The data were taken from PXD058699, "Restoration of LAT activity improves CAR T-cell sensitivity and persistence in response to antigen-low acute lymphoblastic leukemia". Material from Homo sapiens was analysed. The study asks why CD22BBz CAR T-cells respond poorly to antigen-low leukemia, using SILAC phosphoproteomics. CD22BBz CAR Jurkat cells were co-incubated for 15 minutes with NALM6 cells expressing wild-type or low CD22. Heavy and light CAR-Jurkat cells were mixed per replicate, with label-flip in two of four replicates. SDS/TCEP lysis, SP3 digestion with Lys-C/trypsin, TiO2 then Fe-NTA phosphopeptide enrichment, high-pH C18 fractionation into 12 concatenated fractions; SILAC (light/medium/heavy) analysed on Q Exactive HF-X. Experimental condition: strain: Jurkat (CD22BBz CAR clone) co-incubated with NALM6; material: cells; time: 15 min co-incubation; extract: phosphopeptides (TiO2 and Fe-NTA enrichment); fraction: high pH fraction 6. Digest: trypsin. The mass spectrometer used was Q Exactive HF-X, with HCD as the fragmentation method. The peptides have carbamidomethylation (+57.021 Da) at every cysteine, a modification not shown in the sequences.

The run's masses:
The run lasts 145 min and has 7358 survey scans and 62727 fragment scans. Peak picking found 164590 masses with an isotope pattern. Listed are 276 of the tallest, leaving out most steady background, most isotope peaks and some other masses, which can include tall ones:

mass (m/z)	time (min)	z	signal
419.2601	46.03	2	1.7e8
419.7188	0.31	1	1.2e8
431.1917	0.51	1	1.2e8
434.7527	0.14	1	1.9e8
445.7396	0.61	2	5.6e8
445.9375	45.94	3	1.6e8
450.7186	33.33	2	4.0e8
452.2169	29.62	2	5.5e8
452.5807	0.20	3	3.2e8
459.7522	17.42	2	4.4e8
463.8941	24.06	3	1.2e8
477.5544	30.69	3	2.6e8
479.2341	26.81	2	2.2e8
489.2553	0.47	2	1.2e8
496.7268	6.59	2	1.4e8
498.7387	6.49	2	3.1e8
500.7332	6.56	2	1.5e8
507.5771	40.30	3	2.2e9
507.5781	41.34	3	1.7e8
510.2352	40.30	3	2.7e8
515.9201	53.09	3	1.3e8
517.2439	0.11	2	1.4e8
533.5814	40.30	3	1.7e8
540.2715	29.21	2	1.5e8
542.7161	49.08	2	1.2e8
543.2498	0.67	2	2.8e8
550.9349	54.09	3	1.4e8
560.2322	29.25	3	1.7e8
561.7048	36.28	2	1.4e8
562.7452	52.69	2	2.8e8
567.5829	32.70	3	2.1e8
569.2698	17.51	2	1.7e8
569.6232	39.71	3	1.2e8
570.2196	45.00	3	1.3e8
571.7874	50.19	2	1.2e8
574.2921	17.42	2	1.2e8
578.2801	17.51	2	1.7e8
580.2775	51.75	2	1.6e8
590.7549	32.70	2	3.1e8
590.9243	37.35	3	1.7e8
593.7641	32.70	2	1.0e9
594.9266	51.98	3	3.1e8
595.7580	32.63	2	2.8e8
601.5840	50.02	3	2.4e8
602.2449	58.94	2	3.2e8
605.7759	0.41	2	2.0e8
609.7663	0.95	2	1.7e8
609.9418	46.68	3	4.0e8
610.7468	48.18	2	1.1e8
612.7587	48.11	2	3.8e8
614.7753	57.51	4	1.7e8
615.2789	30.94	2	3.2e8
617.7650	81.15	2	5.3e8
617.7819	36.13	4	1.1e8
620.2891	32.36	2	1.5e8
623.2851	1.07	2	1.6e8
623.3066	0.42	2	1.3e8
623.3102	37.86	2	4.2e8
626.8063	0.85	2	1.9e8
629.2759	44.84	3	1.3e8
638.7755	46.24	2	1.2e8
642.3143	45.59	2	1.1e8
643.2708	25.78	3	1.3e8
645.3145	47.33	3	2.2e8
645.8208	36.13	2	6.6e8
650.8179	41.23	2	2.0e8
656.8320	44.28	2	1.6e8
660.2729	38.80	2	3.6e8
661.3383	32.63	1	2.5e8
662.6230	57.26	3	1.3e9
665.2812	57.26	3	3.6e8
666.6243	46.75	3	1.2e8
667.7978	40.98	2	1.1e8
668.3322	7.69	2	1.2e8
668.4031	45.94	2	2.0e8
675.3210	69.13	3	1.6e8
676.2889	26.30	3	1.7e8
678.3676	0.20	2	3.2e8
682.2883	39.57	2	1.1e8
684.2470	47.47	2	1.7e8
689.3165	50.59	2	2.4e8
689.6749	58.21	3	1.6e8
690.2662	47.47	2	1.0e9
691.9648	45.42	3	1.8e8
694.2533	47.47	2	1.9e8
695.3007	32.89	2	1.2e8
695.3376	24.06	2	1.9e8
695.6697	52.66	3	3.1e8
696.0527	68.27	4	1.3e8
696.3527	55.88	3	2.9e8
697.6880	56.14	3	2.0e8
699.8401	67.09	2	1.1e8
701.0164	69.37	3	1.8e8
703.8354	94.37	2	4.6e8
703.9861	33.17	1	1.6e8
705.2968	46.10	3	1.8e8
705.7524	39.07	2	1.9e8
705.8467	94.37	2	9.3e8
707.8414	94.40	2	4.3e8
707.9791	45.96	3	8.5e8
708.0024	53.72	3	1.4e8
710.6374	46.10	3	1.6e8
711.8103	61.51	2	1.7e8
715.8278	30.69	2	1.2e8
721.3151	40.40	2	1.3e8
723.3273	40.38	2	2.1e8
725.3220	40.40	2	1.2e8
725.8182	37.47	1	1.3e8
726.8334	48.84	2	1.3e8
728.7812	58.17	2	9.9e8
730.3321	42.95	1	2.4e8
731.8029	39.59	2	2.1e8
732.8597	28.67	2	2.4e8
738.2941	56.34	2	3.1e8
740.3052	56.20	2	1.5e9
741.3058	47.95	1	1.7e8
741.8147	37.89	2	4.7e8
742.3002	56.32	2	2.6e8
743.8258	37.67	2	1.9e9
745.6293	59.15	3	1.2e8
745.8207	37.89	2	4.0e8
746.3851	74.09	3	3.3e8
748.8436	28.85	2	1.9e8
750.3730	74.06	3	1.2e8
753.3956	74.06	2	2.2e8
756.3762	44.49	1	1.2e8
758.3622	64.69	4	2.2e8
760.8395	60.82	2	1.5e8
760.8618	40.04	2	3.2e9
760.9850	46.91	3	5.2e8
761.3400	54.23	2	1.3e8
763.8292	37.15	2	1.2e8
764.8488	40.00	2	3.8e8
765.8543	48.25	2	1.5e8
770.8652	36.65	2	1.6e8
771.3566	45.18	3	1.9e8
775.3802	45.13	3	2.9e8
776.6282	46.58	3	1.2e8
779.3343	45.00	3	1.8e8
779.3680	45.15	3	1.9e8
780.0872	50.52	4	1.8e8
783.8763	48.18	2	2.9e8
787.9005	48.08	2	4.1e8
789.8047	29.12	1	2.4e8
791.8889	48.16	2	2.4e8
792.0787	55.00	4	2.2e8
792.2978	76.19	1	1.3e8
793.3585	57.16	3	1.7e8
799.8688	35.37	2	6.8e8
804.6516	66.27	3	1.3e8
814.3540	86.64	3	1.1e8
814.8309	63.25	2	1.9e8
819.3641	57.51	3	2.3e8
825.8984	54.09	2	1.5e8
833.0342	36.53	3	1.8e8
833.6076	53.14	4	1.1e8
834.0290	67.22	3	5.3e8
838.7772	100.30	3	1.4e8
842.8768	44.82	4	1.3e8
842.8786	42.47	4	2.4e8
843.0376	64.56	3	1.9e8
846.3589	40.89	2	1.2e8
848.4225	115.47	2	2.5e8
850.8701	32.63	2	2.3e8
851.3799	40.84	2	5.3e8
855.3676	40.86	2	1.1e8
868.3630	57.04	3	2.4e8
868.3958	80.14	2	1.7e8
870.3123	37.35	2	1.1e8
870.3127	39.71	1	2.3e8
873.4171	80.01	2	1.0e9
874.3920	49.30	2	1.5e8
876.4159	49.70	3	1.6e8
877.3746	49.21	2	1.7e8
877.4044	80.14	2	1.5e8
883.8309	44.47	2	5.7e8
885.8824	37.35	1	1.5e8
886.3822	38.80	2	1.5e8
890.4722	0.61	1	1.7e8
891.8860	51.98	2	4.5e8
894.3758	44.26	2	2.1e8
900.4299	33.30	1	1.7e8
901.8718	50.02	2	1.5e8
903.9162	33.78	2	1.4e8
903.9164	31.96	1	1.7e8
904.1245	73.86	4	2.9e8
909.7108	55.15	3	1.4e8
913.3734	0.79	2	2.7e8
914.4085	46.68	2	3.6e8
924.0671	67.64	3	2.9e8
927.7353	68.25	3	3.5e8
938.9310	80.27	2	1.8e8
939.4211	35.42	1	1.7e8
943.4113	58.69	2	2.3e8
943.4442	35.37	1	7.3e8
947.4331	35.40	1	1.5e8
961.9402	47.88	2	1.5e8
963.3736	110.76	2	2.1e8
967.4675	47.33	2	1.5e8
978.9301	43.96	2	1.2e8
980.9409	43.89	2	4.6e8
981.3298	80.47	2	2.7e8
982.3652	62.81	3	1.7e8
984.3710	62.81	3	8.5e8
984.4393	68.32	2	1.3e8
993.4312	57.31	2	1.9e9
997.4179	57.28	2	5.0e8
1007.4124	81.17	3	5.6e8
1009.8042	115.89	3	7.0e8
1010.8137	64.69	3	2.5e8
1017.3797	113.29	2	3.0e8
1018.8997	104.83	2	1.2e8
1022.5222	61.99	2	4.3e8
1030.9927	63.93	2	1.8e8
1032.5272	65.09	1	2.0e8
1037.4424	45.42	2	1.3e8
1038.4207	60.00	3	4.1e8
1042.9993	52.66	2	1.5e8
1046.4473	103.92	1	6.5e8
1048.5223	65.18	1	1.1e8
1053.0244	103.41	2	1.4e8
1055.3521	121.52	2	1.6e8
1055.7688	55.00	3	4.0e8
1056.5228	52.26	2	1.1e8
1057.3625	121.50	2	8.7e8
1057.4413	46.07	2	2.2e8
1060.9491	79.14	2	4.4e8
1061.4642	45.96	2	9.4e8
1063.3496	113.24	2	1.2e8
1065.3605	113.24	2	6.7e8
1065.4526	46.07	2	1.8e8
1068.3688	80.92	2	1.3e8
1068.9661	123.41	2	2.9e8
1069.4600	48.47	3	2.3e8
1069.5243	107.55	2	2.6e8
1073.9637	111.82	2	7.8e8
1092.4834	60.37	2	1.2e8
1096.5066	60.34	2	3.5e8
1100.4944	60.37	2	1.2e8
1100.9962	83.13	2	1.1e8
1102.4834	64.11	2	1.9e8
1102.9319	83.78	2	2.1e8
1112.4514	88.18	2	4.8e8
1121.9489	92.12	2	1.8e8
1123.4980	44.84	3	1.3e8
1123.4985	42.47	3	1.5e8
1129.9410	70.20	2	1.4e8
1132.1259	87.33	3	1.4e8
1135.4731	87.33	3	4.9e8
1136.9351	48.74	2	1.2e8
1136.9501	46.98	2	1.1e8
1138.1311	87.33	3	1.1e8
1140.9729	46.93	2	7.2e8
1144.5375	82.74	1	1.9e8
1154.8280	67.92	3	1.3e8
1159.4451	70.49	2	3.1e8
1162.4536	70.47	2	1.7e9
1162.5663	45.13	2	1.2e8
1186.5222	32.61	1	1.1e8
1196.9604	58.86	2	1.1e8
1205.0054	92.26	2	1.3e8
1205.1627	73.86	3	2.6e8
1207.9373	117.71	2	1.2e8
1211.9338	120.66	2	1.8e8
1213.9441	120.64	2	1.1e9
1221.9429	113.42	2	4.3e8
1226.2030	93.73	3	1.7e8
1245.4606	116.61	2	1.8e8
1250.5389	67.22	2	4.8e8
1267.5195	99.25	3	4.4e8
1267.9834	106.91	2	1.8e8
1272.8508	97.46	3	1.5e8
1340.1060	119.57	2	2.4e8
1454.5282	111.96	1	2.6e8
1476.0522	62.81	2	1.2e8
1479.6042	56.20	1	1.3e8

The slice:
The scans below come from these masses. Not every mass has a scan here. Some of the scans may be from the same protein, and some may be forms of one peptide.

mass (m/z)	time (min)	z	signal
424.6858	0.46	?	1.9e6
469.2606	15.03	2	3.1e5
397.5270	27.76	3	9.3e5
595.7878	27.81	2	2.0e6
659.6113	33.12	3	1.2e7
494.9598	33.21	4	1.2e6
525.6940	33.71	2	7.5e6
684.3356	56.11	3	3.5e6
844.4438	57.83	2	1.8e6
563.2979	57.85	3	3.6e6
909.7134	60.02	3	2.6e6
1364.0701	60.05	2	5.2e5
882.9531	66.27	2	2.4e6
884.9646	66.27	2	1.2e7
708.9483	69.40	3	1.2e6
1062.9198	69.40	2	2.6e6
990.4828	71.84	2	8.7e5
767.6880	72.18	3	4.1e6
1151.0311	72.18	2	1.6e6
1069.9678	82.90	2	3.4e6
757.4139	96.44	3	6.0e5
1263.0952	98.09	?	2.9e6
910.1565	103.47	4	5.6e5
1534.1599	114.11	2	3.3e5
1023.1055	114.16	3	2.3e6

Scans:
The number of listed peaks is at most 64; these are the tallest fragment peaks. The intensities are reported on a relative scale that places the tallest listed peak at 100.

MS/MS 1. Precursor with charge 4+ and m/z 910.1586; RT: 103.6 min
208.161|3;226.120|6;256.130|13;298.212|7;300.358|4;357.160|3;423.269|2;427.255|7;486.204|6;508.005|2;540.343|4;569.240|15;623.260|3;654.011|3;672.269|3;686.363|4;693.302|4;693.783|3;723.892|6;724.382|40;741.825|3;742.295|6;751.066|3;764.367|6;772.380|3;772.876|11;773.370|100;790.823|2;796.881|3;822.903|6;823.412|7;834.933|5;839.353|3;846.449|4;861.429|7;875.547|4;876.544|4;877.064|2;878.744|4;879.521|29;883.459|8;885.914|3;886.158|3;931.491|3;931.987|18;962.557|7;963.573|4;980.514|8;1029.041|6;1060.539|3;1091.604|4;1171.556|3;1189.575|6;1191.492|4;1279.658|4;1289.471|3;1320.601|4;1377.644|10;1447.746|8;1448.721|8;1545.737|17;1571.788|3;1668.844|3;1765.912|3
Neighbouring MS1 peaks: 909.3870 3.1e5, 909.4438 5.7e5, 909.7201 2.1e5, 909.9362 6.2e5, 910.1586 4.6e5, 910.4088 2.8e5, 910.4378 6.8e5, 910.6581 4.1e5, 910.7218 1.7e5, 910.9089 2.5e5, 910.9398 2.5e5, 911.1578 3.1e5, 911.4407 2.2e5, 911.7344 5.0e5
ID: AS[+79.9663]PDSSSCGER[+6.0201]S[+79.9663]PPPPPPPPSDEALLHCVLEGK[+4.0251] 25%; else ASPDSS[+79.9663]SCGER[+6.0201]S[+79.9663]PPPPPPPPSDEALLHCVLEGK[+4.0251] 15%; else ASPDS[+79.9663]SSCGER[+6.0201]S[+79.9663]PPPPPPPPSDEALLHCVLEGK[+4.0251] 15%; else ASPDSSS[+79.9663]CGER[+6.0201]S[+79.9663]PPPPPPPPSDEALLHCVLEGK[+4.0251] 10%
From: Leucine zipper putative tumor suppressor 2 (LZTS2, Q9BRK4), if the peptide is right
Fragment annotation under the best match:
208.16 y2
654.01 y18³⁺
686.36 y19³⁺
751.07 y21³⁺
834.93 y15²⁺
846.45 y7
883.46 y16²⁺
931.99 y17²⁺
980.51 y18²⁺
1029.04 y19²⁺
1289.47 b12-H3PO4
1765.91 y16

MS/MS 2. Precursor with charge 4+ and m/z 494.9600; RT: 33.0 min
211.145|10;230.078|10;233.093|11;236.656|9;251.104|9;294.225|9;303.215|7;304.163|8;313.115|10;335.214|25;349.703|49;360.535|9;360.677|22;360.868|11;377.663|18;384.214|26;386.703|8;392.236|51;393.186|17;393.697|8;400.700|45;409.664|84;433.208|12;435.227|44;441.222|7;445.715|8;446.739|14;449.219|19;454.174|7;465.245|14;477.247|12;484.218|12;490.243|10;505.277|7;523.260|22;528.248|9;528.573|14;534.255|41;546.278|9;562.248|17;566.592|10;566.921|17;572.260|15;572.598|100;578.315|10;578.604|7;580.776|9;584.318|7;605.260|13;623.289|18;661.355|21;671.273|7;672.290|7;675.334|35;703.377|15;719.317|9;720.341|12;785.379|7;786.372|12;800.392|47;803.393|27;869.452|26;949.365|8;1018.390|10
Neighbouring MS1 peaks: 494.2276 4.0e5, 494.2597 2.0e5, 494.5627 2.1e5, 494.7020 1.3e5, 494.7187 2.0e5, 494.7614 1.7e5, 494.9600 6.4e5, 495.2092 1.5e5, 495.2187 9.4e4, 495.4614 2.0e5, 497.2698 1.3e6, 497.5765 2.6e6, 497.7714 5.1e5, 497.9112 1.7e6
ID: YDDYR[+6.0201]DYDS[+79.9663]PER[+6.0201]ER[+6.0201] 99%
From: RNA-binding protein 5 (RBM5, P52756)
Fragment annotation:
236.66 y3²⁺
251.10 a2
349.70 y5²⁺
384.21 y6-H3PO4²⁺
433.21 y6²⁺
523.26 y8-H3PO4²⁺
528.57 y11³⁺
566.92 y12³⁺
572.26 y8²⁺
580.78 y9-H3PO4²⁺
584.32 y4-NH3
605.26 y13³⁺
719.32 b5

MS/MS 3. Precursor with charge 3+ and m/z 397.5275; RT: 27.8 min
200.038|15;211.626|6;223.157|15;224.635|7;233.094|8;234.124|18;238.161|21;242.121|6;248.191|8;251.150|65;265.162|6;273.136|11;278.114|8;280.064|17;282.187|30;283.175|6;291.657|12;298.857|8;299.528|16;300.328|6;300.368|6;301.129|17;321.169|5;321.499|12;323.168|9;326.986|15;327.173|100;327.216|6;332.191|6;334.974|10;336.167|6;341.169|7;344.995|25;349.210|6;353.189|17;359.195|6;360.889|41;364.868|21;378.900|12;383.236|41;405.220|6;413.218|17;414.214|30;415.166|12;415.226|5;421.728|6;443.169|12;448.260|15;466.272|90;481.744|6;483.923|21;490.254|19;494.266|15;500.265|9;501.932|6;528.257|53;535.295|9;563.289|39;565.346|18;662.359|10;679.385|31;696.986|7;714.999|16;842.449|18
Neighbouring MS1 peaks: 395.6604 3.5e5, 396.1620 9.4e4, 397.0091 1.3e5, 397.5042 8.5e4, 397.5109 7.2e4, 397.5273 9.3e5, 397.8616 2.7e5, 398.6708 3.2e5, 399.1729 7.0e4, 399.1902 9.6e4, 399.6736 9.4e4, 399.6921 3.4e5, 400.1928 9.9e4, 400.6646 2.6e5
ID: LHYNVT[+79.9663]TTR[+6.0201] 95%
From: Maternal embryonic leucine zipper kinase (MELK, Q14680)
Fragment annotation:
223.16 a2
251.15 b2
265.16 y2-NH3
282.19 y2
283.18 y5-H3PO4²⁺
364.87 precursor-H3PO4³⁺
383.24 y3
414.21 b3
421.73 y7-H3PO4²⁺
466.27 y4-H3PO4
490.25 y8-H3PO4²⁺
500.27 a4
528.26 b4
565.35 y5-H3PO4
679.39 y6-H3PO4
842.45 y7-H3PO4

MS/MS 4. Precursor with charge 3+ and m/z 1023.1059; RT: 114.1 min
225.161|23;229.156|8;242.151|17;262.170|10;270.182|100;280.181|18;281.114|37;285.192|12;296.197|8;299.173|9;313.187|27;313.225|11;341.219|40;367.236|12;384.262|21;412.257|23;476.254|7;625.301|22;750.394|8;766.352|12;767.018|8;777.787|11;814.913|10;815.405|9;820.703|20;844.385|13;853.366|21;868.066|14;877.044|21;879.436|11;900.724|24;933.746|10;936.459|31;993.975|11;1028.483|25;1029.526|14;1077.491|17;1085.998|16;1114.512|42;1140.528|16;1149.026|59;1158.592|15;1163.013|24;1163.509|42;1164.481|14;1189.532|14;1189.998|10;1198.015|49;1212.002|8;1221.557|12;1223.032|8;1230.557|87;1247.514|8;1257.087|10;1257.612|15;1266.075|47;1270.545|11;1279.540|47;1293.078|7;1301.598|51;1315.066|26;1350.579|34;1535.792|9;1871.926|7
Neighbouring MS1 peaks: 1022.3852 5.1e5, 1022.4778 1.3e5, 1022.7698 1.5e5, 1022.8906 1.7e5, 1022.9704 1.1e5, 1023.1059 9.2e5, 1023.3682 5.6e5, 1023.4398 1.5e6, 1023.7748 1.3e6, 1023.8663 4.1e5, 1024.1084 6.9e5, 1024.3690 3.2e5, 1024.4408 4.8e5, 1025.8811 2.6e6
ID: GLVAAYS[+79.9663]GDS[+79.9663]DNEEELVER[+6.0201]LESEEEK[+4.0251] 98%
From: RNA-binding protein 5 (RBM5, P52756)
Fragment annotation:
242.15 int(VAA)
262.17 y2-H2O
270.18 b3
280.18 y2
313.23 a4
341.22 b4
384.26 a5
412.26 b5
625.30 y5
750.39 y12²⁺
814.91 y13²⁺
879.44 y14²⁺
936.46 y15²⁺
993.98 y16²⁺
1028.48 y17-H3PO4²⁺
1077.49 y17²⁺
1086.00 y18-H3PO4²⁺
1114.51 y19-H3PO4²⁺
1158.59 y9
1163.51 y19²⁺
1198.02 y20-H3PO4²⁺
1279.54 y21-H3PO4²⁺
1315.07 y22-H3PO4²⁺
1350.58 y23-H3PO4²⁺
1871.93 y15

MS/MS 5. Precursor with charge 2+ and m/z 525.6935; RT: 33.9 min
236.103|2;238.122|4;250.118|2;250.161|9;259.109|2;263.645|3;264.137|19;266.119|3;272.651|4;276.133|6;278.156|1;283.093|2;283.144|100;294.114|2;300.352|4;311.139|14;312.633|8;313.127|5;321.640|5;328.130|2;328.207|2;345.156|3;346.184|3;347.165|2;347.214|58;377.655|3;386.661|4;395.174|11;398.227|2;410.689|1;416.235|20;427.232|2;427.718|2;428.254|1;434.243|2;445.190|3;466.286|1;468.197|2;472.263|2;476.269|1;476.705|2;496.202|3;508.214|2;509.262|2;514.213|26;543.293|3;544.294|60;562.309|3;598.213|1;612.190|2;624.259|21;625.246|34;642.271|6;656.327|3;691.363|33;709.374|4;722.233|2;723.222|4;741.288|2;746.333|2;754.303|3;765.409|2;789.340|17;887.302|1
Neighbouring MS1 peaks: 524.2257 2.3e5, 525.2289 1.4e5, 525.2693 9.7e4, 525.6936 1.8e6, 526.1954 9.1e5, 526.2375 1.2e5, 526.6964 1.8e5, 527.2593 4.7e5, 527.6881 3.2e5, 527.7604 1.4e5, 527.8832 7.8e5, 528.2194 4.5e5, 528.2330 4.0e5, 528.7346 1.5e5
ID: YFQS[+79.9663]PS[+79.9663]R[+6.0201] 99%
From: Serine/arginine-rich splicing factor 7 (SRSF7, Q16629)
Fragment annotation:
250.16 y2-H3PO4
276.13 int(FQ)
283.14 a2
311.14 b2
321.64 y5-H3PO4²⁺
347.21 y3-H3PO4
395.17 y6-H3PO4²⁺
445.19 y3
476.71 precursor-H3PO4²⁺
508.21 b4-H3PO4
514.21 y4-H3PO4
612.19 y4
642.27 y5-H3PO4
722.23 y5-H2O
723.22 y5-NH3
789.34 y6-H3PO4
887.30 y6

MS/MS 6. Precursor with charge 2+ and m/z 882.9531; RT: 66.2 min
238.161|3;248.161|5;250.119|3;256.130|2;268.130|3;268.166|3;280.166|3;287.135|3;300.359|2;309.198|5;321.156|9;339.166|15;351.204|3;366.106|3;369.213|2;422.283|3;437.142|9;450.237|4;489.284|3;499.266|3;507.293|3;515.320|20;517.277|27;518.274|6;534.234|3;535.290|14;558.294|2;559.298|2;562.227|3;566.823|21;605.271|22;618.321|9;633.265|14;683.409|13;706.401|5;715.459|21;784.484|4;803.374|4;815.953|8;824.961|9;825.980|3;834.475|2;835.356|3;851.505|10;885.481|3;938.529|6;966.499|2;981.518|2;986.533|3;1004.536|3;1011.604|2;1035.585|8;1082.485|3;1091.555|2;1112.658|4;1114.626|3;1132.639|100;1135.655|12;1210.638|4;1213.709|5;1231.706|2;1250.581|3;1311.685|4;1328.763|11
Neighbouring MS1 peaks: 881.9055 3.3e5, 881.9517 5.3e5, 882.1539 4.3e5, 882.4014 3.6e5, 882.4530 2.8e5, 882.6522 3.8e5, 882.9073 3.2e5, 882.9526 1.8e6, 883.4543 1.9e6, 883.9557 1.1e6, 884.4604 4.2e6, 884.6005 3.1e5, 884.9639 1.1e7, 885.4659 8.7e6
ID: APST[+79.9663]PVPPSPAPAPGLTK 98%
From: Microspherule protein 1 (MCRS1, Q96EZ8)
Fragment annotation:
248.16 y2
256.13 b3
268.17 int(PGL)
339.17 b4-H3PO4
366.11 int(PST[+79.9663])
369.21 int(PGLT)
437.14 b4
450.24 int(PPSPA)
515.32 y5
535.29 b6-H3PO4
562.23 int(PST[+79.9663]PV)
566.82 y12²⁺
605.27 a6
633.27 b6
683.41 y7
706.40 y15-H3PO4²⁺
834.48 y9-NH3
851.51 y9
938.53 y10
1035.59 y11
1082.49 b11
1114.63 y12-H2O
1132.64 y12
1231.71 y13
1250.58 b13
1328.76 y14

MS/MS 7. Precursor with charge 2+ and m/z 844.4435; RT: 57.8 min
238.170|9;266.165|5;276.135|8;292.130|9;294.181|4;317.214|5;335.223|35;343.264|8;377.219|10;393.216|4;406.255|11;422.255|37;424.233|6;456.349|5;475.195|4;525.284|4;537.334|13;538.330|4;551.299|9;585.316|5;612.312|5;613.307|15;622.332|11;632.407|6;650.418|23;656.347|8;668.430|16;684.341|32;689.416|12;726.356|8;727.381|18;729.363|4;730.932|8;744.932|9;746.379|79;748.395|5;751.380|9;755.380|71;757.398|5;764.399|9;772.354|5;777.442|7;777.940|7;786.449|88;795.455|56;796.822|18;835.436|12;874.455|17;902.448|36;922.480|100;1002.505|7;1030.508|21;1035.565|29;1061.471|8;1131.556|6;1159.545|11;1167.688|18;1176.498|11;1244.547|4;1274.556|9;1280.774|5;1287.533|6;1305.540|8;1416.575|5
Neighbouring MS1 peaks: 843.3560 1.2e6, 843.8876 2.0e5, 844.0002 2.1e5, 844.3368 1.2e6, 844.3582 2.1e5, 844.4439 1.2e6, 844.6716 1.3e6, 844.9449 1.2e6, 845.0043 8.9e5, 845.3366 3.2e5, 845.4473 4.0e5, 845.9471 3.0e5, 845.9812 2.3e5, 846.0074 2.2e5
ID: ET[+79.9663]PIK[+4.0251]IPVNSTGTDK[+4.0251] 99%
From: Maternal embryonic leucine zipper kinase (MELK, Q14680)
Fragment annotation:
266.17 y2
343.26 int(PIK[+4.0251])
424.23 y4
456.35 int(PIK[+4.0251]I)
525.28 y5
612.31 y6
668.43 b6-H3PO4
689.42 y13²⁺
726.36 y7
730.93 y14-H3PO4²⁺
748.40 b6-H2O
795.46 precursor-H3PO4²⁺
835.44 precursor-H2O²⁺
922.48 y9
1035.57 y10
1167.69 y11
1280.77 y12

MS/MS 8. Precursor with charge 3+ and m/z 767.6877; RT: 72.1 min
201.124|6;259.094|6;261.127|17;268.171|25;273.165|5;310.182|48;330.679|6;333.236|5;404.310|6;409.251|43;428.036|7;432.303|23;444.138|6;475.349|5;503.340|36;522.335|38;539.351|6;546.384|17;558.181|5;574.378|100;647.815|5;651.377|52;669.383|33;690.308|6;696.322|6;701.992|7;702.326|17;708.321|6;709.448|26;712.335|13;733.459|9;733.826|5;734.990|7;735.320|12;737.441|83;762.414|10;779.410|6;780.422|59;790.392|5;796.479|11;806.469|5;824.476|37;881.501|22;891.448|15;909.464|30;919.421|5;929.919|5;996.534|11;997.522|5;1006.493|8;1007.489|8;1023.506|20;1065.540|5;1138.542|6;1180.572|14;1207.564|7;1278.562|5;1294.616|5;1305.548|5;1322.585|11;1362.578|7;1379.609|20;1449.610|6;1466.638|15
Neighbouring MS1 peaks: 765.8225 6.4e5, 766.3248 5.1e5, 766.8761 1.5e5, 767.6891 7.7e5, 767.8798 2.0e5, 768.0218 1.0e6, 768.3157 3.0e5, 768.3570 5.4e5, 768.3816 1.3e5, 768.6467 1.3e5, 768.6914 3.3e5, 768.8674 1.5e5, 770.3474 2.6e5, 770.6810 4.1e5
ID: R[+6.0201]GLVAAYSGDS[+79.9663]DNEEELVER[+6.0201] 99%
From: RNA-binding protein 5 (RBM5, P52756)
Fragment annotation:
259.09 int(EE)
310.18 y2
333.24 b3
404.31 a4
409.25 y3
432.30 b4
475.35 a5
503.34 b5
522.34 y4
546.38 a6
574.38 b6
647.82 b13-H3PO4²⁺
651.38 y5
690.31 y12-H3PO4²⁺
709.45 a7
712.34 b14-H3PO4²⁺
733.83 y13-H3PO4²⁺
737.44 b7
762.41 y6-H2O
780.42 y6
796.48 a8
806.47 b8-H2O
824.48 b8
881.50 b9
891.45 y7-H2O
909.46 y7
1023.51 y8
1065.54 b11-H3PO4
1138.54 y9
1180.57 b12-H3PO4
1207.56 y10-H3PO4
1294.62 b13-H3PO4
1322.59 y11-H3PO4
1379.61 y12-H3PO4
1466.64 y13-H3PO4

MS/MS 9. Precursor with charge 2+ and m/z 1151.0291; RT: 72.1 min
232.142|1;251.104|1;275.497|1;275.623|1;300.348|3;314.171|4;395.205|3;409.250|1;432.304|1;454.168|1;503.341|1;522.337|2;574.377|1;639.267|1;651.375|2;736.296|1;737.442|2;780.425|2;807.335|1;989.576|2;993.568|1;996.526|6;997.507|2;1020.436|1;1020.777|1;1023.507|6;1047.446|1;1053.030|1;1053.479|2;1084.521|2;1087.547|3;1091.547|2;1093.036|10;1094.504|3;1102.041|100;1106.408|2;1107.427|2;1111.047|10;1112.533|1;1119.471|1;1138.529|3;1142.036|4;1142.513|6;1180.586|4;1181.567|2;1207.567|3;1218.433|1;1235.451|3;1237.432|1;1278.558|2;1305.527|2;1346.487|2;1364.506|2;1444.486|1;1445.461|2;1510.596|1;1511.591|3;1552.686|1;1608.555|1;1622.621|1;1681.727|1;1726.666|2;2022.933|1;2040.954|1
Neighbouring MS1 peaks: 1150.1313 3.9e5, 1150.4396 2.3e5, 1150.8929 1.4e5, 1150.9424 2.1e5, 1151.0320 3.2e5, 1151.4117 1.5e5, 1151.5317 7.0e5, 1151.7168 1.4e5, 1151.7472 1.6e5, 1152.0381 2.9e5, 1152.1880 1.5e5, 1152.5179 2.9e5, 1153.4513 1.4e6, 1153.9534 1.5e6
The same neutral mass as scan 8, at another charge and at about the same time. Shared peaks include that scan's b6, b7, y3, y4, y5, y6, y8 and y9.
ID: R[+6.0201]GLVAAYSGDS[+79.9663]DNEEELVER[+6.0201] 99%
From: RNA-binding protein 5 (RBM5, P52756)
Fragment annotation:
251.10 int(YS)
409.25 y3
432.30 b4
503.34 b5
522.34 y4
574.38 b6
651.38 y5
737.44 b7
780.43 y6
996.53 b10
1023.51 y8
1102.04 precursor-H3PO4²⁺
1138.53 y9
1142.04 precursor-H2O²⁺
1142.51 precursor-NH3²⁺
1180.59 b12-H3PO4
1207.57 y10-H3PO4
1278.56 b12
1305.53 y10
1552.69 b15-H3PO4
1681.73 b16-H3PO4
2022.93 b19-H3PO4
2040.95 y19-H3PO4

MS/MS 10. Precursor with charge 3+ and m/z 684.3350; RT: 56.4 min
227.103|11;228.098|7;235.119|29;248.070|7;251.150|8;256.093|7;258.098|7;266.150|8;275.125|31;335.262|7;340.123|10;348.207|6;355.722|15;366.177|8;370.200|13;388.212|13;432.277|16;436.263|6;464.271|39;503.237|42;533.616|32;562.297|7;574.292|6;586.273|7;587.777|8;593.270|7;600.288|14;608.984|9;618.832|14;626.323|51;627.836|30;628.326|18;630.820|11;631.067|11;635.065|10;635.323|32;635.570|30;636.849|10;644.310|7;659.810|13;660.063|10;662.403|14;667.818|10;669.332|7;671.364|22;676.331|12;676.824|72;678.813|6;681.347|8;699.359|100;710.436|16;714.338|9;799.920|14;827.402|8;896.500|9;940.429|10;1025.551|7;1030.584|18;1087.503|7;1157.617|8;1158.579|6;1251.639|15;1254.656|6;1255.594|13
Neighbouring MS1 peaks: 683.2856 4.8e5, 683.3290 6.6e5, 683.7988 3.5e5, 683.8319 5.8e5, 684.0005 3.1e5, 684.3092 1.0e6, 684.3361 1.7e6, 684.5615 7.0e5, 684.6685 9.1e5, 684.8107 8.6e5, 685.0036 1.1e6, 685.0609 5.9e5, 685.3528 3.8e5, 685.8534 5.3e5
ID: HHLDPVPPAGNSS[+79.9663]PTEALK[+4.0251] 75%; else HHLDPVPPAGNS[+79.9663]SPTEALK[+4.0251] 20%
From: Zinc finger protein 142 (ZNF142, P52746)
Fragment annotation under the best match:
266.15 int(PPA)
275.13 b2
335.26 y3
366.18 int(HLD)
370.20 b3-H2O
388.21 b3
503.24 b4
600.29 b5
627.84 y13-H3PO4²⁺
662.40 y6
667.82 y13-H2O²⁺
671.36 a6
676.82 y13²⁺
681.35 b6-H2O
699.36 b6
1087.50 y10
1157.62 y12-H3PO4
1254.66 y13-H3PO4
1255.59 y12

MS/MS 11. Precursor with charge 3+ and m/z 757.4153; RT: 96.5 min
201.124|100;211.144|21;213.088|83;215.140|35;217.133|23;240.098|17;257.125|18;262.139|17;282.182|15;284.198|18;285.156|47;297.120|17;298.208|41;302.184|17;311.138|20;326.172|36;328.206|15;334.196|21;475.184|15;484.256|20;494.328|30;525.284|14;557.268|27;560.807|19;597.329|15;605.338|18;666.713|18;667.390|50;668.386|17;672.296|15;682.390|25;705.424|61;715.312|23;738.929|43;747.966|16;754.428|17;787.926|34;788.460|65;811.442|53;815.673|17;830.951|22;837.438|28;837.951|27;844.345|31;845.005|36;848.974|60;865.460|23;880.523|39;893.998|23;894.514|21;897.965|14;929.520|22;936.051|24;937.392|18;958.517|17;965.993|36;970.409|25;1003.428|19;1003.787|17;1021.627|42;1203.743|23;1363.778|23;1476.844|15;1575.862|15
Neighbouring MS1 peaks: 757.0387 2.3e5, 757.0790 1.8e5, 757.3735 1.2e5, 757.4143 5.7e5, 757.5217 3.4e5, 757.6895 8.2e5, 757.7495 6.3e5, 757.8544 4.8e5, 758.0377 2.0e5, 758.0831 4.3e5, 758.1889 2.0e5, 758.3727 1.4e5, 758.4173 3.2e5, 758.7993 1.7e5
ID: VGQQAIVLCIS[+79.9663]PSK[+4.0251]PNPVFK[+4.0251] 99%
From: Nuclear respiratory factor 1 (NRF1, Q16656)
Fragment annotation:
284.20 int(AIV)
285.16 b3
298.21 y2
484.26 b5
494.33 y4
597.33 b6
682.39 y12-H3PO4²⁺
705.42 y6
738.93 y13-H3PO4²⁺
787.93 y13²⁺
788.46 y14-H3PO4²⁺
837.44 y14²⁺
845.01 y15-H3PO4²⁺
880.52 y16-H3PO4²⁺
894.00 y15²⁺
929.52 y16²⁺
1021.63 y9
1203.74 y11-H3PO4
1363.78 y12-H3PO4
1476.84 y13-H3PO4

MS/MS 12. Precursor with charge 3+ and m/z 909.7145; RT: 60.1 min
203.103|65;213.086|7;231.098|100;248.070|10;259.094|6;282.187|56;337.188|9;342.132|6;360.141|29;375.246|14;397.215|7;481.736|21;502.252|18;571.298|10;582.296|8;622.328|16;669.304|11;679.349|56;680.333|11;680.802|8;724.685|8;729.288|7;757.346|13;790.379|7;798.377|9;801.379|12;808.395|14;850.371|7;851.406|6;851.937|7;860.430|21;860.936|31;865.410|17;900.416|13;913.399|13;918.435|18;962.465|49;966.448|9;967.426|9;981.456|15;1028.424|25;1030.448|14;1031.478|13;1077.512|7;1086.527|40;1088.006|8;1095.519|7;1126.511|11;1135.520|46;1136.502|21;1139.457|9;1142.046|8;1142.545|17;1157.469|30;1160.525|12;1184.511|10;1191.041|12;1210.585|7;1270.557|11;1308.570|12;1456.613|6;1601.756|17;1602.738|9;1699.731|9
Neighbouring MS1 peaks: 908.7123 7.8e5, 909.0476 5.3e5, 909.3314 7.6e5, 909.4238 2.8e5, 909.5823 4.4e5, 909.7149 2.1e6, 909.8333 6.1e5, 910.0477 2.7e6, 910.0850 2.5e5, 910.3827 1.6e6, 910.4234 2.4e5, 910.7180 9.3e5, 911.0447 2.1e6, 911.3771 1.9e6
ID: TEEPLGS[+79.9663]PHPSGTVES[+79.9663]PGEGPQDTR[+6.0201] 98%
From: Zinc finger protein 446 (ZNF446, Q9NWS9)
Fragment annotation:
203.10 a2
213.09 b2-H2O
231.10 b2
259.09 int(EE)
282.19 y2
342.13 b3-H2O
360.14 b3
397.22 y3
481.74 y9²⁺
622.33 y5
679.35 y6
790.38 y7-H2O
801.38 y16-H3PO4²⁺
808.40 y7
850.37 y16²⁺
865.41 y8
918.44 y18-H3PO4²⁺
962.47 y9
967.43 y18²⁺
1028.42 b9
1030.45 y20-H3PO4²⁺
1031.48 y10-H3PO4
1135.52 y22-H3PO4²⁺
1160.53 y11-H3PO4
1184.51 y22²⁺
1601.76 y16-H3PO4
1699.73 y16

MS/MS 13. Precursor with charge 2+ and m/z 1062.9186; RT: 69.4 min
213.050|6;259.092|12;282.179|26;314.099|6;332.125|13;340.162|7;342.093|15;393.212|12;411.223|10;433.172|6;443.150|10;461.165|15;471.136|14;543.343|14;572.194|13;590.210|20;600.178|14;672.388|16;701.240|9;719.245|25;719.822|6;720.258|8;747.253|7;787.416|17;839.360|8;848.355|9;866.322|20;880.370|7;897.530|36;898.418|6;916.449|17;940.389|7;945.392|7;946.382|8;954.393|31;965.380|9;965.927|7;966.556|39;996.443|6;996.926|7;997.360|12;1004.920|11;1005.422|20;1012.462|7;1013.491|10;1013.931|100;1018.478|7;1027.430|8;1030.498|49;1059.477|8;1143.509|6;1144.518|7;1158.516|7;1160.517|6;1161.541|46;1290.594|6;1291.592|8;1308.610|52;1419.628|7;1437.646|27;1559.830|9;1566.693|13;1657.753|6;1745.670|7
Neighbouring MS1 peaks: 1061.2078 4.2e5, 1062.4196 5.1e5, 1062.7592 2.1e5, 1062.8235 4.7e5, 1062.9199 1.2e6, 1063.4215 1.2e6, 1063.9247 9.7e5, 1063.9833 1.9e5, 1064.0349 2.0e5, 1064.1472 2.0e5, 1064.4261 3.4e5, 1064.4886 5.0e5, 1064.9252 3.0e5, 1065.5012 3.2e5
ID: FS[+79.9663]DEEEFMNEDEK[+4.0251]EMK[+4.0251] 99%
From: NEDD4-binding protein 2 (N4BP2, Q86UW6)
Fragment annotation:
259.09 int(EE)
282.18 y2
332.13 b3-H3PO4
393.21 y3-H2O
411.22 y3
461.17 b4-H3PO4
543.34 y4
590.21 b5-H3PO4
672.39 y5
719.25 b6-H3PO4
787.42 y6
839.36 y13-H2O²⁺
866.32 b7-H3PO4
916.45 y7
940.39 y15-H3PO4²⁺
997.36 b8-H3PO4
1013.93 precursor-H3PO4²⁺
1030.50 y8
1144.52 y9-NH3
1161.54 y9
1290.59 y10-H2O
1291.59 y10-NH3
1308.61 y10
1419.63 y11-H2O
1437.65 y11
1566.69 y12
1745.67 b14-H3PO4

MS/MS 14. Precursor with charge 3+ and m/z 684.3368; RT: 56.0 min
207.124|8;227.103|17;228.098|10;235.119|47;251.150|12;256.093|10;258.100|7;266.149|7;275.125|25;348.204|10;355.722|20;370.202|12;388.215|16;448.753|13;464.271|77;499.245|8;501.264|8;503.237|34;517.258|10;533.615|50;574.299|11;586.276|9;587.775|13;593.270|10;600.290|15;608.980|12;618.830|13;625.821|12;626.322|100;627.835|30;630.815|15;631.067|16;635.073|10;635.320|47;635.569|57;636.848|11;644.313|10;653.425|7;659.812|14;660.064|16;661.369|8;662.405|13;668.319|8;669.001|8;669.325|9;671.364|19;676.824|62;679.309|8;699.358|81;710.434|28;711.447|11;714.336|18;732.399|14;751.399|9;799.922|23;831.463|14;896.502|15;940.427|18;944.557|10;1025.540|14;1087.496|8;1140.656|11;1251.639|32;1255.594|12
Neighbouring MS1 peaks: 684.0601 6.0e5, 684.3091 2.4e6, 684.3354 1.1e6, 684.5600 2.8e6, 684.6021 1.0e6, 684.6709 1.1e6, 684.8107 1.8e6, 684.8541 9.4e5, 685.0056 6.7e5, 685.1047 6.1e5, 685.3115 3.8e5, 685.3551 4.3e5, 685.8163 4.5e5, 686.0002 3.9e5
ID: HHLDPVPPAGNSS[+79.9663]PTEALK[+4.0251] 70%; else HHLDPVPPAGNS[+79.9663]SPTEALK[+4.0251] 20%
From: Zinc finger protein 142 (ZNF142, P52746)
Fragment annotation under the best match:
266.15 int(PPA)
275.13 b2
370.20 b3-H2O
503.24 b4
600.29 b5
627.84 y13-H3PO4²⁺
662.41 y6
671.36 a6
676.82 y13²⁺
699.36 b6
1087.50 y10
1255.59 y12

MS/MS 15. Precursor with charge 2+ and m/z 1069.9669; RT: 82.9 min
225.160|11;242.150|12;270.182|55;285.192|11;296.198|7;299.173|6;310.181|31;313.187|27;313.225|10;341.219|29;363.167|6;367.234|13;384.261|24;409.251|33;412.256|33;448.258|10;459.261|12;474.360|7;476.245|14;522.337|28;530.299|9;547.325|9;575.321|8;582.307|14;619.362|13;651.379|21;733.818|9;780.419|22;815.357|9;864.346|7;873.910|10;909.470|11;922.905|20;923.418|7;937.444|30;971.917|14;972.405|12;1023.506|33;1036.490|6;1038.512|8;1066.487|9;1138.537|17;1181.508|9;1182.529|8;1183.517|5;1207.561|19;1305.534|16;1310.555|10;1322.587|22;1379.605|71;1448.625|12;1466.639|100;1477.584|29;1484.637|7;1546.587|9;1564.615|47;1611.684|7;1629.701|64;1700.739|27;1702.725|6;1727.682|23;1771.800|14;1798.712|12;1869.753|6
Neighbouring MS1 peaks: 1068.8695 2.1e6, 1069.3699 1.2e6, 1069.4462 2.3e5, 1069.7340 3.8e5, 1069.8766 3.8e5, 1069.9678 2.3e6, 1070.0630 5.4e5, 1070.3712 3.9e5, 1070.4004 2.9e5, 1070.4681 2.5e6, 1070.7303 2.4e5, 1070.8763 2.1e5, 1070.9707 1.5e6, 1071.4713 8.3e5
Against scan 8, the neutral mass is about 162.12 Da lighter. Recurring here: scan 8's y2, y3, y4, y5, y6, y7, y8 and y9. Shifted by that mass: scan 8's b4 to 270.18 (b3 here), b5 to 341.22 (b4 here), b6 to 412.26 (b5 here), b7 to 575.32 (b6 here).
ID: GLVAAYSGDS[+79.9663]DNEEELVER[+6.0201] 99%
From: RNA-binding protein 5 (RBM5, P52756)
Fragment annotation:
242.15 int(VAA)
270.18 b3
310.18 y2
313.23 a4
341.22 b4
384.26 a5
409.25 y3
412.26 b5
522.34 y4
547.33 a6
575.32 b6
651.38 y5
733.82 y13-H3PO4²⁺
780.42 y6
815.36 y14-H3PO4²⁺
864.35 y14²⁺
909.47 y7
1023.51 y8
1138.54 y9
1207.56 y10-H3PO4
1305.53 y10
1322.59 y11-H3PO4
1379.61 y12-H3PO4
1466.64 y13-H3PO4
1477.58 y12
1564.62 y13
1629.70 y14-H3PO4
1700.74 y15-H3PO4
1727.68 y14
1798.71 y15
1869.75 y16

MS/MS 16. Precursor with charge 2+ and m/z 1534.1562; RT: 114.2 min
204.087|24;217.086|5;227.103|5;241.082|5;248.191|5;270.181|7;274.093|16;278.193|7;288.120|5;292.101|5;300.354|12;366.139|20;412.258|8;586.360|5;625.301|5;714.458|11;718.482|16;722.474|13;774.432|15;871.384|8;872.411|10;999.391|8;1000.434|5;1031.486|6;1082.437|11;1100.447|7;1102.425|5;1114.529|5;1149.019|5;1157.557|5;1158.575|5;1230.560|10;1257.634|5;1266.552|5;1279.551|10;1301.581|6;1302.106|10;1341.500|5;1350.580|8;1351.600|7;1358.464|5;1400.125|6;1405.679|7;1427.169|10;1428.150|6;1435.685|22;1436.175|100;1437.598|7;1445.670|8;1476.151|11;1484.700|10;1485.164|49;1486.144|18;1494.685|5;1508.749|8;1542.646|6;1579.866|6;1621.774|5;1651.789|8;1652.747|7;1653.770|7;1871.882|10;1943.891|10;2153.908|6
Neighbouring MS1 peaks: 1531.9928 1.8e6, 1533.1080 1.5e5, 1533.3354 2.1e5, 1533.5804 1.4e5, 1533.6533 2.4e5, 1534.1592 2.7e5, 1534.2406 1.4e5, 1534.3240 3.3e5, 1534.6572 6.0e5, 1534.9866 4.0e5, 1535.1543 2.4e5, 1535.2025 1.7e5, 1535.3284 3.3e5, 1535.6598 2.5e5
Same neutral mass as scan 4, at another charge and at about the same time. The peaks in common include that scan's b3, b5, y5 and y9.
ID: GLVAAYS[+79.9663]GDS[+79.9663]DNEEELVER[+6.0201]LESEEEK[+4.0251] 50%; else GLVAAY[+79.9663]SGDS[+79.9663]DNEEELVER[+6.0201]LESEEEK[+4.0251] 30%; else GLVAAY[+79.9663]S[+79.9663]GDSDNEEELVER[+6.0201]LESEEEK[+4.0251] 10%
From: RNA-binding protein 5 (RBM5, P52756)
Fragment annotation under the best match:
270.18 b3
412.26 b5
625.30 y5
1114.53 y19-H3PO4²⁺
1158.58 y9
1257.63 y10
1279.55 y21-H3PO4²⁺
1341.50 b13-H3PO4
1350.58 y23-H3PO4²⁺
1400.13 y24-H3PO4²⁺
1485.16 precursor-H3PO4²⁺
1871.88 y15
2153.91 y17

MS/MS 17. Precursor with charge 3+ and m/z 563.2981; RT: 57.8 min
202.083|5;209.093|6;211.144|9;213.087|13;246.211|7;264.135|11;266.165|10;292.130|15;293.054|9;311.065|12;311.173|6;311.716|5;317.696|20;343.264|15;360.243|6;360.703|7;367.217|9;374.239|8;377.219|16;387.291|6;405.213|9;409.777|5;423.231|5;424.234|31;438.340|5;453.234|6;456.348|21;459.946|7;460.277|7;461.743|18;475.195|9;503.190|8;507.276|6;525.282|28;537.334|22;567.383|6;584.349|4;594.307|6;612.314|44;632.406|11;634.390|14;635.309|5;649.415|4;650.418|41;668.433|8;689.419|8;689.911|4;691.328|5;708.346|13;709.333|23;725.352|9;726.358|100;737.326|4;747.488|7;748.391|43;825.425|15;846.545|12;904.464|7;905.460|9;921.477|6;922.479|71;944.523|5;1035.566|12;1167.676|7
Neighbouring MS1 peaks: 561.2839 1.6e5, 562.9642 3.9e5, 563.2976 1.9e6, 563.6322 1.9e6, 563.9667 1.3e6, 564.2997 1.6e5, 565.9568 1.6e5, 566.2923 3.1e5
The same neutral mass as scan 7, in a different charge state and at about the same time. Shared peaks include scan 7's y4, y5, y6, y7, y9, y10, y11 and y13²⁺.
ID: ET[+79.9663]PIK[+4.0251]IPVNSTGTDK[+4.0251] 99%
From: Maternal embryonic leucine zipper kinase (MELK, Q14680)
Fragment annotation:
202.08 int(NS)
211.14 int(PI)
213.09 b2-H3PO4
246.21 int(IK[+4.0251])
266.17 y2
293.05 b2-H2O
311.07 b2
311.17 int(PVN)
343.26 int(PIK[+4.0251])
367.22 y3
424.23 y4
453.23 y9-NH3²⁺
456.35 int(PIK[+4.0251]I)
459.95 y13³⁺
460.28 y13³⁺ iso1
461.74 y9²⁺
503.19 b4-H2O
507.28 y5-H2O
525.28 y5
584.35 y11²⁺
594.31 y6-H2O
612.31 y6
635.31 b5-H2O
668.43 b6-H3PO4
689.42 y13²⁺
708.35 y7-H2O
709.33 y7-NH3
726.36 y7
748.39 b6-H2O
825.43 y8
904.46 y9-H2O
905.46 y9-NH3
922.48 y9
944.52 b8-H2O
1035.57 y10
1167.68 y11

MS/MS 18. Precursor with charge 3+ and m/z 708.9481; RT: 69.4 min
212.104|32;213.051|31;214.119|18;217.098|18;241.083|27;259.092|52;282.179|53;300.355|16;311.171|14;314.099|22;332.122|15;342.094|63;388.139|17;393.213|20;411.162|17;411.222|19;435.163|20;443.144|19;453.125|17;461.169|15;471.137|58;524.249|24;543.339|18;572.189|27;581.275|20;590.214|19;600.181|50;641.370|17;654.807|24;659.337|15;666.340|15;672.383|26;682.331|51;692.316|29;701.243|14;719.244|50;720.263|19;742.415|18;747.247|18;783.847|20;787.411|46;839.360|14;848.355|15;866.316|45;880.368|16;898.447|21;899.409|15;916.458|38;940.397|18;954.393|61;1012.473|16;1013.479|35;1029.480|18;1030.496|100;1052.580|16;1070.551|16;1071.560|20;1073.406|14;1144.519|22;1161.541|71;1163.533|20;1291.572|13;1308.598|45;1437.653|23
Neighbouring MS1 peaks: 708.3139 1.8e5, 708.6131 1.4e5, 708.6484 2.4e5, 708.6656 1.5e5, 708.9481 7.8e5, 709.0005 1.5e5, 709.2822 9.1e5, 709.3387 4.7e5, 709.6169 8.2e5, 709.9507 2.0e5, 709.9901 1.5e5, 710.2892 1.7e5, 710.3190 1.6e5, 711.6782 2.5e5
Same neutral mass as scan 13, in a different charge state and at about the same time. Recurring here: scan 13's y4, y5, y6, y7, y8, y9, y10 and y11.
ID: FS[+79.9663]DEEEFMNEDEK[+4.0251]EMK[+4.0251] 99%
From: NEDD4-binding protein 2 (N4BP2, Q86UW6)
Fragment annotation:
217.10 b2-H3PO4
241.08 int(EE-H2O)
259.09 int(EE)
282.18 y2
332.12 b3-H3PO4
393.21 y3-H2O
411.22 y3
461.17 b4-H3PO4
543.34 y4
581.28 y9²⁺
590.21 b5-H3PO4
654.81 y10²⁺
672.38 y5
719.24 b6-H3PO4
783.85 y12²⁺
787.41 y6
839.36 y13-H2O²⁺
866.32 b7-H3PO4
898.45 y7-H2O
916.46 y7
940.40 y15-H3PO4²⁺
1012.47 y8-H2O
1013.48 y8-NH3
1030.50 y8
1144.52 y9-NH3
1161.54 y9
1291.57 y10-NH3
1308.60 y10
1437.65 y11

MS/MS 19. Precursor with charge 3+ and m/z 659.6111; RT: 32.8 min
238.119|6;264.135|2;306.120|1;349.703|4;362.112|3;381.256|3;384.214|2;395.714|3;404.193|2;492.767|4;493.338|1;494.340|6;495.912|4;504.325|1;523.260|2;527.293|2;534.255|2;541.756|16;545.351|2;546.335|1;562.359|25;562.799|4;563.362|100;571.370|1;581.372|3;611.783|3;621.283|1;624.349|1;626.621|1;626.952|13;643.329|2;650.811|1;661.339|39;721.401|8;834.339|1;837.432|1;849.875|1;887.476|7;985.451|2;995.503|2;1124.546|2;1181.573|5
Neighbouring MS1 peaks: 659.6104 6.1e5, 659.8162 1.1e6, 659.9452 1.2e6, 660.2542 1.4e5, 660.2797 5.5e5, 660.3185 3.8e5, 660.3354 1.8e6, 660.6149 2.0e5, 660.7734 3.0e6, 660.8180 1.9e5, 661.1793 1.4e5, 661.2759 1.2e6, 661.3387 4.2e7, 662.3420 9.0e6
ID: YDDYR[+6.0201]DYDS[+79.9663]PER[+6.0201]ER[+6.0201] 70%
From: RNA-binding protein 5 (RBM5, P52756), if the peptide is right
Fragment annotation:
349.70 y5²⁺
384.21 y6-H3PO4²⁺
523.26 y8-H3PO4²⁺
626.95 precursor-H3PO4³⁺
834.34 b6
849.88 y12²⁺

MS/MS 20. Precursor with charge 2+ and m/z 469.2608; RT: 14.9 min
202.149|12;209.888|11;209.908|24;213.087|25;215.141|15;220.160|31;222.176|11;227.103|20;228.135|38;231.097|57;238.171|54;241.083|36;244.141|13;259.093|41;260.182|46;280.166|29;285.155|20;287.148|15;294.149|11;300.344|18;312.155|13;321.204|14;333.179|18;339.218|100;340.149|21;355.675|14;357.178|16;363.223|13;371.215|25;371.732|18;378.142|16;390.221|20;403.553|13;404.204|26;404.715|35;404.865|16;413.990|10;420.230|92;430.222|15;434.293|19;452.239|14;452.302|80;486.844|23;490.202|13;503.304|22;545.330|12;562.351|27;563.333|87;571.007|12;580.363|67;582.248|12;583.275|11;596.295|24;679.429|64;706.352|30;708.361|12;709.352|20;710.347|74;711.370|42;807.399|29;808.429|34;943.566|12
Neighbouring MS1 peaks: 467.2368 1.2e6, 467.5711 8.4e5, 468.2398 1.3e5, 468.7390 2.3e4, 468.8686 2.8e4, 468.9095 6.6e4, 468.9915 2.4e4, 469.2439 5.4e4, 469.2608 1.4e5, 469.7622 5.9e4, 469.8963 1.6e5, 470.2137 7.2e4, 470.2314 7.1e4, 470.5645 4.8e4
ID: EEVQLTSK[+4.0251] 99%
From: Stalled ribosome sensor GCN1 (GCN1, Q92616)
Fragment annotation:
220.16 y2-H2O
231.10 a2
238.17 y2
241.08 b2-H2O
259.09 b2
321.20 y3-H2O
339.22 y3
340.15 b3-H2O
357.18 int(EVQ)
434.29 y4-H2O
452.30 y4
562.35 y5-H2O
563.33 y5-NH3
580.36 y5
679.43 y6

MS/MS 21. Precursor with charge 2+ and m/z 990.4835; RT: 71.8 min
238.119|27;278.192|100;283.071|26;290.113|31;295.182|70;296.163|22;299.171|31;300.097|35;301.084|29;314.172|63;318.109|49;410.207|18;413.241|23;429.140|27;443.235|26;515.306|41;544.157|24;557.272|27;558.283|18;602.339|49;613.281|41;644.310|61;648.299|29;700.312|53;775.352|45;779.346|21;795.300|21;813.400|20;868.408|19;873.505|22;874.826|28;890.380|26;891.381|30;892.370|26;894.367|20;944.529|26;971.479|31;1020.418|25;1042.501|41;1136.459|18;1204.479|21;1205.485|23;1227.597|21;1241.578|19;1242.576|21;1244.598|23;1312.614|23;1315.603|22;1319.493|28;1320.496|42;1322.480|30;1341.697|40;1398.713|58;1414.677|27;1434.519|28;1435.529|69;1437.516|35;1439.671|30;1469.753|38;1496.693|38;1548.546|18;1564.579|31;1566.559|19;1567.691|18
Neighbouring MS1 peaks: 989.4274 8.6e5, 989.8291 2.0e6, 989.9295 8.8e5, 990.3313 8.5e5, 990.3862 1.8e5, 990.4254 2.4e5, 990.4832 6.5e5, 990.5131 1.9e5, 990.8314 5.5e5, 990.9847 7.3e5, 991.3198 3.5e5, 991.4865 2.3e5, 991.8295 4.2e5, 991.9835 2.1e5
ID: ALEVAGPDGQASAISPAS[+79.9663]PR[+6.0201] 99%
From: Break repair meiotic recombinase recruitment factor 1 (BRME1, Q0VDD7)
Fragment annotation:
278.19 y2
296.16 b3-H2O
314.17 b3
413.24 b4
515.31 y5-H3PO4
602.34 y6-H3PO4
613.28 y5
700.31 y6
775.35 y16-H2O²⁺
813.40 y7
873.51 y9-H3PO4
944.53 y10-H3PO4
971.48 y9
1042.50 y10
1227.60 y12
1341.70 y14-H3PO4
1398.71 y15-H3PO4
1439.67 y14
1469.75 y16-H3PO4
1496.69 y15

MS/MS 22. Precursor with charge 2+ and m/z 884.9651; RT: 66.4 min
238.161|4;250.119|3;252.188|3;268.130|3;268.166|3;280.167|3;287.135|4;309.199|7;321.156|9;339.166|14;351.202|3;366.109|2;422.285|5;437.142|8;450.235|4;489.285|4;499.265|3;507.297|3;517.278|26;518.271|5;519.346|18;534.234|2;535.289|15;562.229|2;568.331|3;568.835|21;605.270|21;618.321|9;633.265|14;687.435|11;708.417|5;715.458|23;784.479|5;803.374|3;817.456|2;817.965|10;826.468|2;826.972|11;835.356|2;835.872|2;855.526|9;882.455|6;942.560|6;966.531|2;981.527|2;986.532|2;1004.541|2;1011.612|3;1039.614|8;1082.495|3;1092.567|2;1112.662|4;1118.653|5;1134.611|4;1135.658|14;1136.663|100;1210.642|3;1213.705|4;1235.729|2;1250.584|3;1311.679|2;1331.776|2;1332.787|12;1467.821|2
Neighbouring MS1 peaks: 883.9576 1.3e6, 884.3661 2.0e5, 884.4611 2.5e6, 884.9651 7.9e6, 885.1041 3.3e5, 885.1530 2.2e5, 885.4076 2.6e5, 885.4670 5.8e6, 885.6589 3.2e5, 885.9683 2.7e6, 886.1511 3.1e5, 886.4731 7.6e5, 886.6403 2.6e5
Compared with scan 6, the neutral mass is about 4.02 Da heavier. The peaks in common include scan 6's b4, b6, b11 and b13. Moved by the same mass: that scan's y2 to 252.19, y5 to 519.35, y7 to 687.44, y9 to 855.53, y10 to 942.56.
ID: APST[+79.9663]PVPPSPAPAPGLTK[+4.0251] 90%; else APS[+79.9663]TPVPPSPAPAPGLTK[+4.0251] 10%
From: Microspherule protein 1 (MCRS1, Q96EZ8)
Fragment annotation under the best match:
252.19 y2
268.17 int(PGL)
339.17 b4-H3PO4
366.11 int(PST[+79.9663])
437.14 b4
450.24 int(PPSPA)
519.35 y5
535.29 b6-H3PO4
562.23 int(PST[+79.9663]PV)
568.84 y12²⁺
605.27 a6
633.27 b6
687.44 y7
708.42 y15-H3PO4²⁺
855.53 y9
942.56 y10
1039.61 y11
1082.50 b11
1118.65 y12-H2O
1136.66 y12
1235.73 y13
1250.58 b13
1332.79 y14

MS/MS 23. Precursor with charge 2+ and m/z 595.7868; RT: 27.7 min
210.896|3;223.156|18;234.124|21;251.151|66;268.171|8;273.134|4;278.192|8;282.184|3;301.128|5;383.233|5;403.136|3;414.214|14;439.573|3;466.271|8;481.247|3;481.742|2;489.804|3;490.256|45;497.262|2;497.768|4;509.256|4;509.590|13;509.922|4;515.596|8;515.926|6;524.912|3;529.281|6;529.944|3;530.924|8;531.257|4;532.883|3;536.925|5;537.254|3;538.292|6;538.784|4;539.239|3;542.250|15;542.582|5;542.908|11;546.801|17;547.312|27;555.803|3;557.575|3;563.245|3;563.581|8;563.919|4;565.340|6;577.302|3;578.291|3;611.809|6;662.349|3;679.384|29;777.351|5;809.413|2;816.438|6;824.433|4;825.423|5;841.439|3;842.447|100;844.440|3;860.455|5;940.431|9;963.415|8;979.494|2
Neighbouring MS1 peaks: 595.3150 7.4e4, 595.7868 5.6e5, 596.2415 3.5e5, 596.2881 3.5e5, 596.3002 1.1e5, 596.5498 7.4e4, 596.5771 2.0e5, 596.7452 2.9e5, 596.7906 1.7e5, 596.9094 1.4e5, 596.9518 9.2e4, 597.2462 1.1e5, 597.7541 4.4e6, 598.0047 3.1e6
The same neutral mass as scan 3, at another charge and at about the same time. Recurring here: scan 3's b2, b3, y2 and y3.
ID: LHYNVT[+79.9663]TTR[+6.0201] 95%
From: Maternal embryonic leucine zipper kinase (MELK, Q14680)
Fragment annotation:
223.16 a2
251.15 b2
273.13 int(HY-CO)
282.18 y2
301.13 int(HY)
383.23 y3
414.21 b3
466.27 y4-H3PO4
490.26 y8-H3PO4²⁺
539.24 y8²⁺
546.80 precursor-H3PO4²⁺
565.34 y5-H3PO4
679.38 y6-H3PO4
777.35 y6
842.45 y7-H3PO4
940.43 y7
979.49 y8-H3PO4

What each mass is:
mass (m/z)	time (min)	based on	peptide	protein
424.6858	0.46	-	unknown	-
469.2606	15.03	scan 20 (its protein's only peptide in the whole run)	EEVQLTSK[+4.0251]	GCN1 (rests on one peptide)
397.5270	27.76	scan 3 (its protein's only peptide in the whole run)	LHYNVT[+79.9663]TTR[+6.0201]	MELK (rests on one peptide)
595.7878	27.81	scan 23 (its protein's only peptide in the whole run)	LHYNVT[+79.9663]TTR[+6.0201]	MELK (rests on one peptide)
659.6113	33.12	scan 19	YDDYR[+6.0201]DYDS[+79.9663]PER[+6.0201]ER[+6.0201] (uncertain)	RBM5, if the peptide is right
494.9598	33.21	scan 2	YDDYR[+6.0201]DYDS[+79.9663]PER[+6.0201]ER[+6.0201]	RBM5
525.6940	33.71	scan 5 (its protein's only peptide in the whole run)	YFQS[+79.9663]PS[+79.9663]R[+6.0201]	SRSF7 (rests on one peptide)
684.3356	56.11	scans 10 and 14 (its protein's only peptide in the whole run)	HHLDPVPPAGNSS[+79.9663]PTEALK[+4.0251] (site uncertain)	ZNF142 (rests on one peptide)
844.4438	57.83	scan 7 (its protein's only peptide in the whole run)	ET[+79.9663]PIK[+4.0251]IPVNSTGTDK[+4.0251]	MELK (rests on one peptide)
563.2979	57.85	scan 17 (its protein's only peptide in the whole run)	ET[+79.9663]PIK[+4.0251]IPVNSTGTDK[+4.0251]	MELK (rests on one peptide)
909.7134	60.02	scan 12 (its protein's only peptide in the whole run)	TEEPLGS[+79.9663]PHPSGTVES[+79.9663]PGEGPQDTR[+6.0201]	ZNF446 (rests on one peptide)
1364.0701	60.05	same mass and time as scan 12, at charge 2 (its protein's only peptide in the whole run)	TEEPLGS[+79.9663]PHPSGTVES[+79.9663]PGEGPQDTR[+6.0201]	ZNF446 (rests on one peptide)
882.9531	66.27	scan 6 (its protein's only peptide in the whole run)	APST[+79.9663]PVPPSPAPAPGLTK	MCRS1 (rests on one peptide)
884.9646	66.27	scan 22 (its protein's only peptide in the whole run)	APST[+79.9663]PVPPSPAPAPGLTK[+4.0251] (site uncertain)	MCRS1 (rests on one peptide)
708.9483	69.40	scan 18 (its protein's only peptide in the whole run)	FS[+79.9663]DEEEFMNEDEK[+4.0251]EMK[+4.0251]	N4BP2 (rests on one peptide)
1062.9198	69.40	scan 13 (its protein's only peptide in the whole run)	FS[+79.9663]DEEEFMNEDEK[+4.0251]EMK[+4.0251]	N4BP2 (rests on one peptide)
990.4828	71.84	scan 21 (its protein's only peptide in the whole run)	ALEVAGPDGQASAISPAS[+79.9663]PR[+6.0201]	BRME1 (rests on one peptide)
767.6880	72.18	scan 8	R[+6.0201]GLVAAYSGDS[+79.9663]DNEEELVER[+6.0201]	RBM5
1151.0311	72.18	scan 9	R[+6.0201]GLVAAYSGDS[+79.9663]DNEEELVER[+6.0201]	RBM5
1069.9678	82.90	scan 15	GLVAAYSGDS[+79.9663]DNEEELVER[+6.0201]	RBM5
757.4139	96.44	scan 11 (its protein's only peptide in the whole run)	VGQQAIVLCIS[+79.9663]PSK[+4.0251]PNPVFK[+4.0251]	NRF1 (rests on one peptide)
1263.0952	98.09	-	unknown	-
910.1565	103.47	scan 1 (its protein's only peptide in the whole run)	AS[+79.9663]PDSSSCGER[+6.0201]S[+79.9663]PPPPPPPPSDEALLHCVLEGK[+4.0251] (only a guess)	LZTS2, if the peptide is right (rests on one peptide)
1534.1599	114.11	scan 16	GLVAAYS[+79.9663]GDS[+79.9663]DNEEELVER[+6.0201]LESEEEK[+4.0251] (site uncertain)	RBM5
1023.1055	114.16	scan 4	GLVAAYS[+79.9663]GDS[+79.9663]DNEEELVER[+6.0201]LESEEEK[+4.0251]	RBM5

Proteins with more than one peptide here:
- Scans 2, 4, 8, 9, 15 and 16: 4 peptides of RNA-binding protein 5 (RBM5, P52756). These scans cover residues 51-64 and 614-640 of its 815 residues. Scan 19 may belong here too.
- Scans 3, 7, 17 and 23: 2 peptides of Maternal embryonic leucine zipper kinase (MELK, Q14680). These scans cover residues 477-491 and 559-567 of its 651 residues.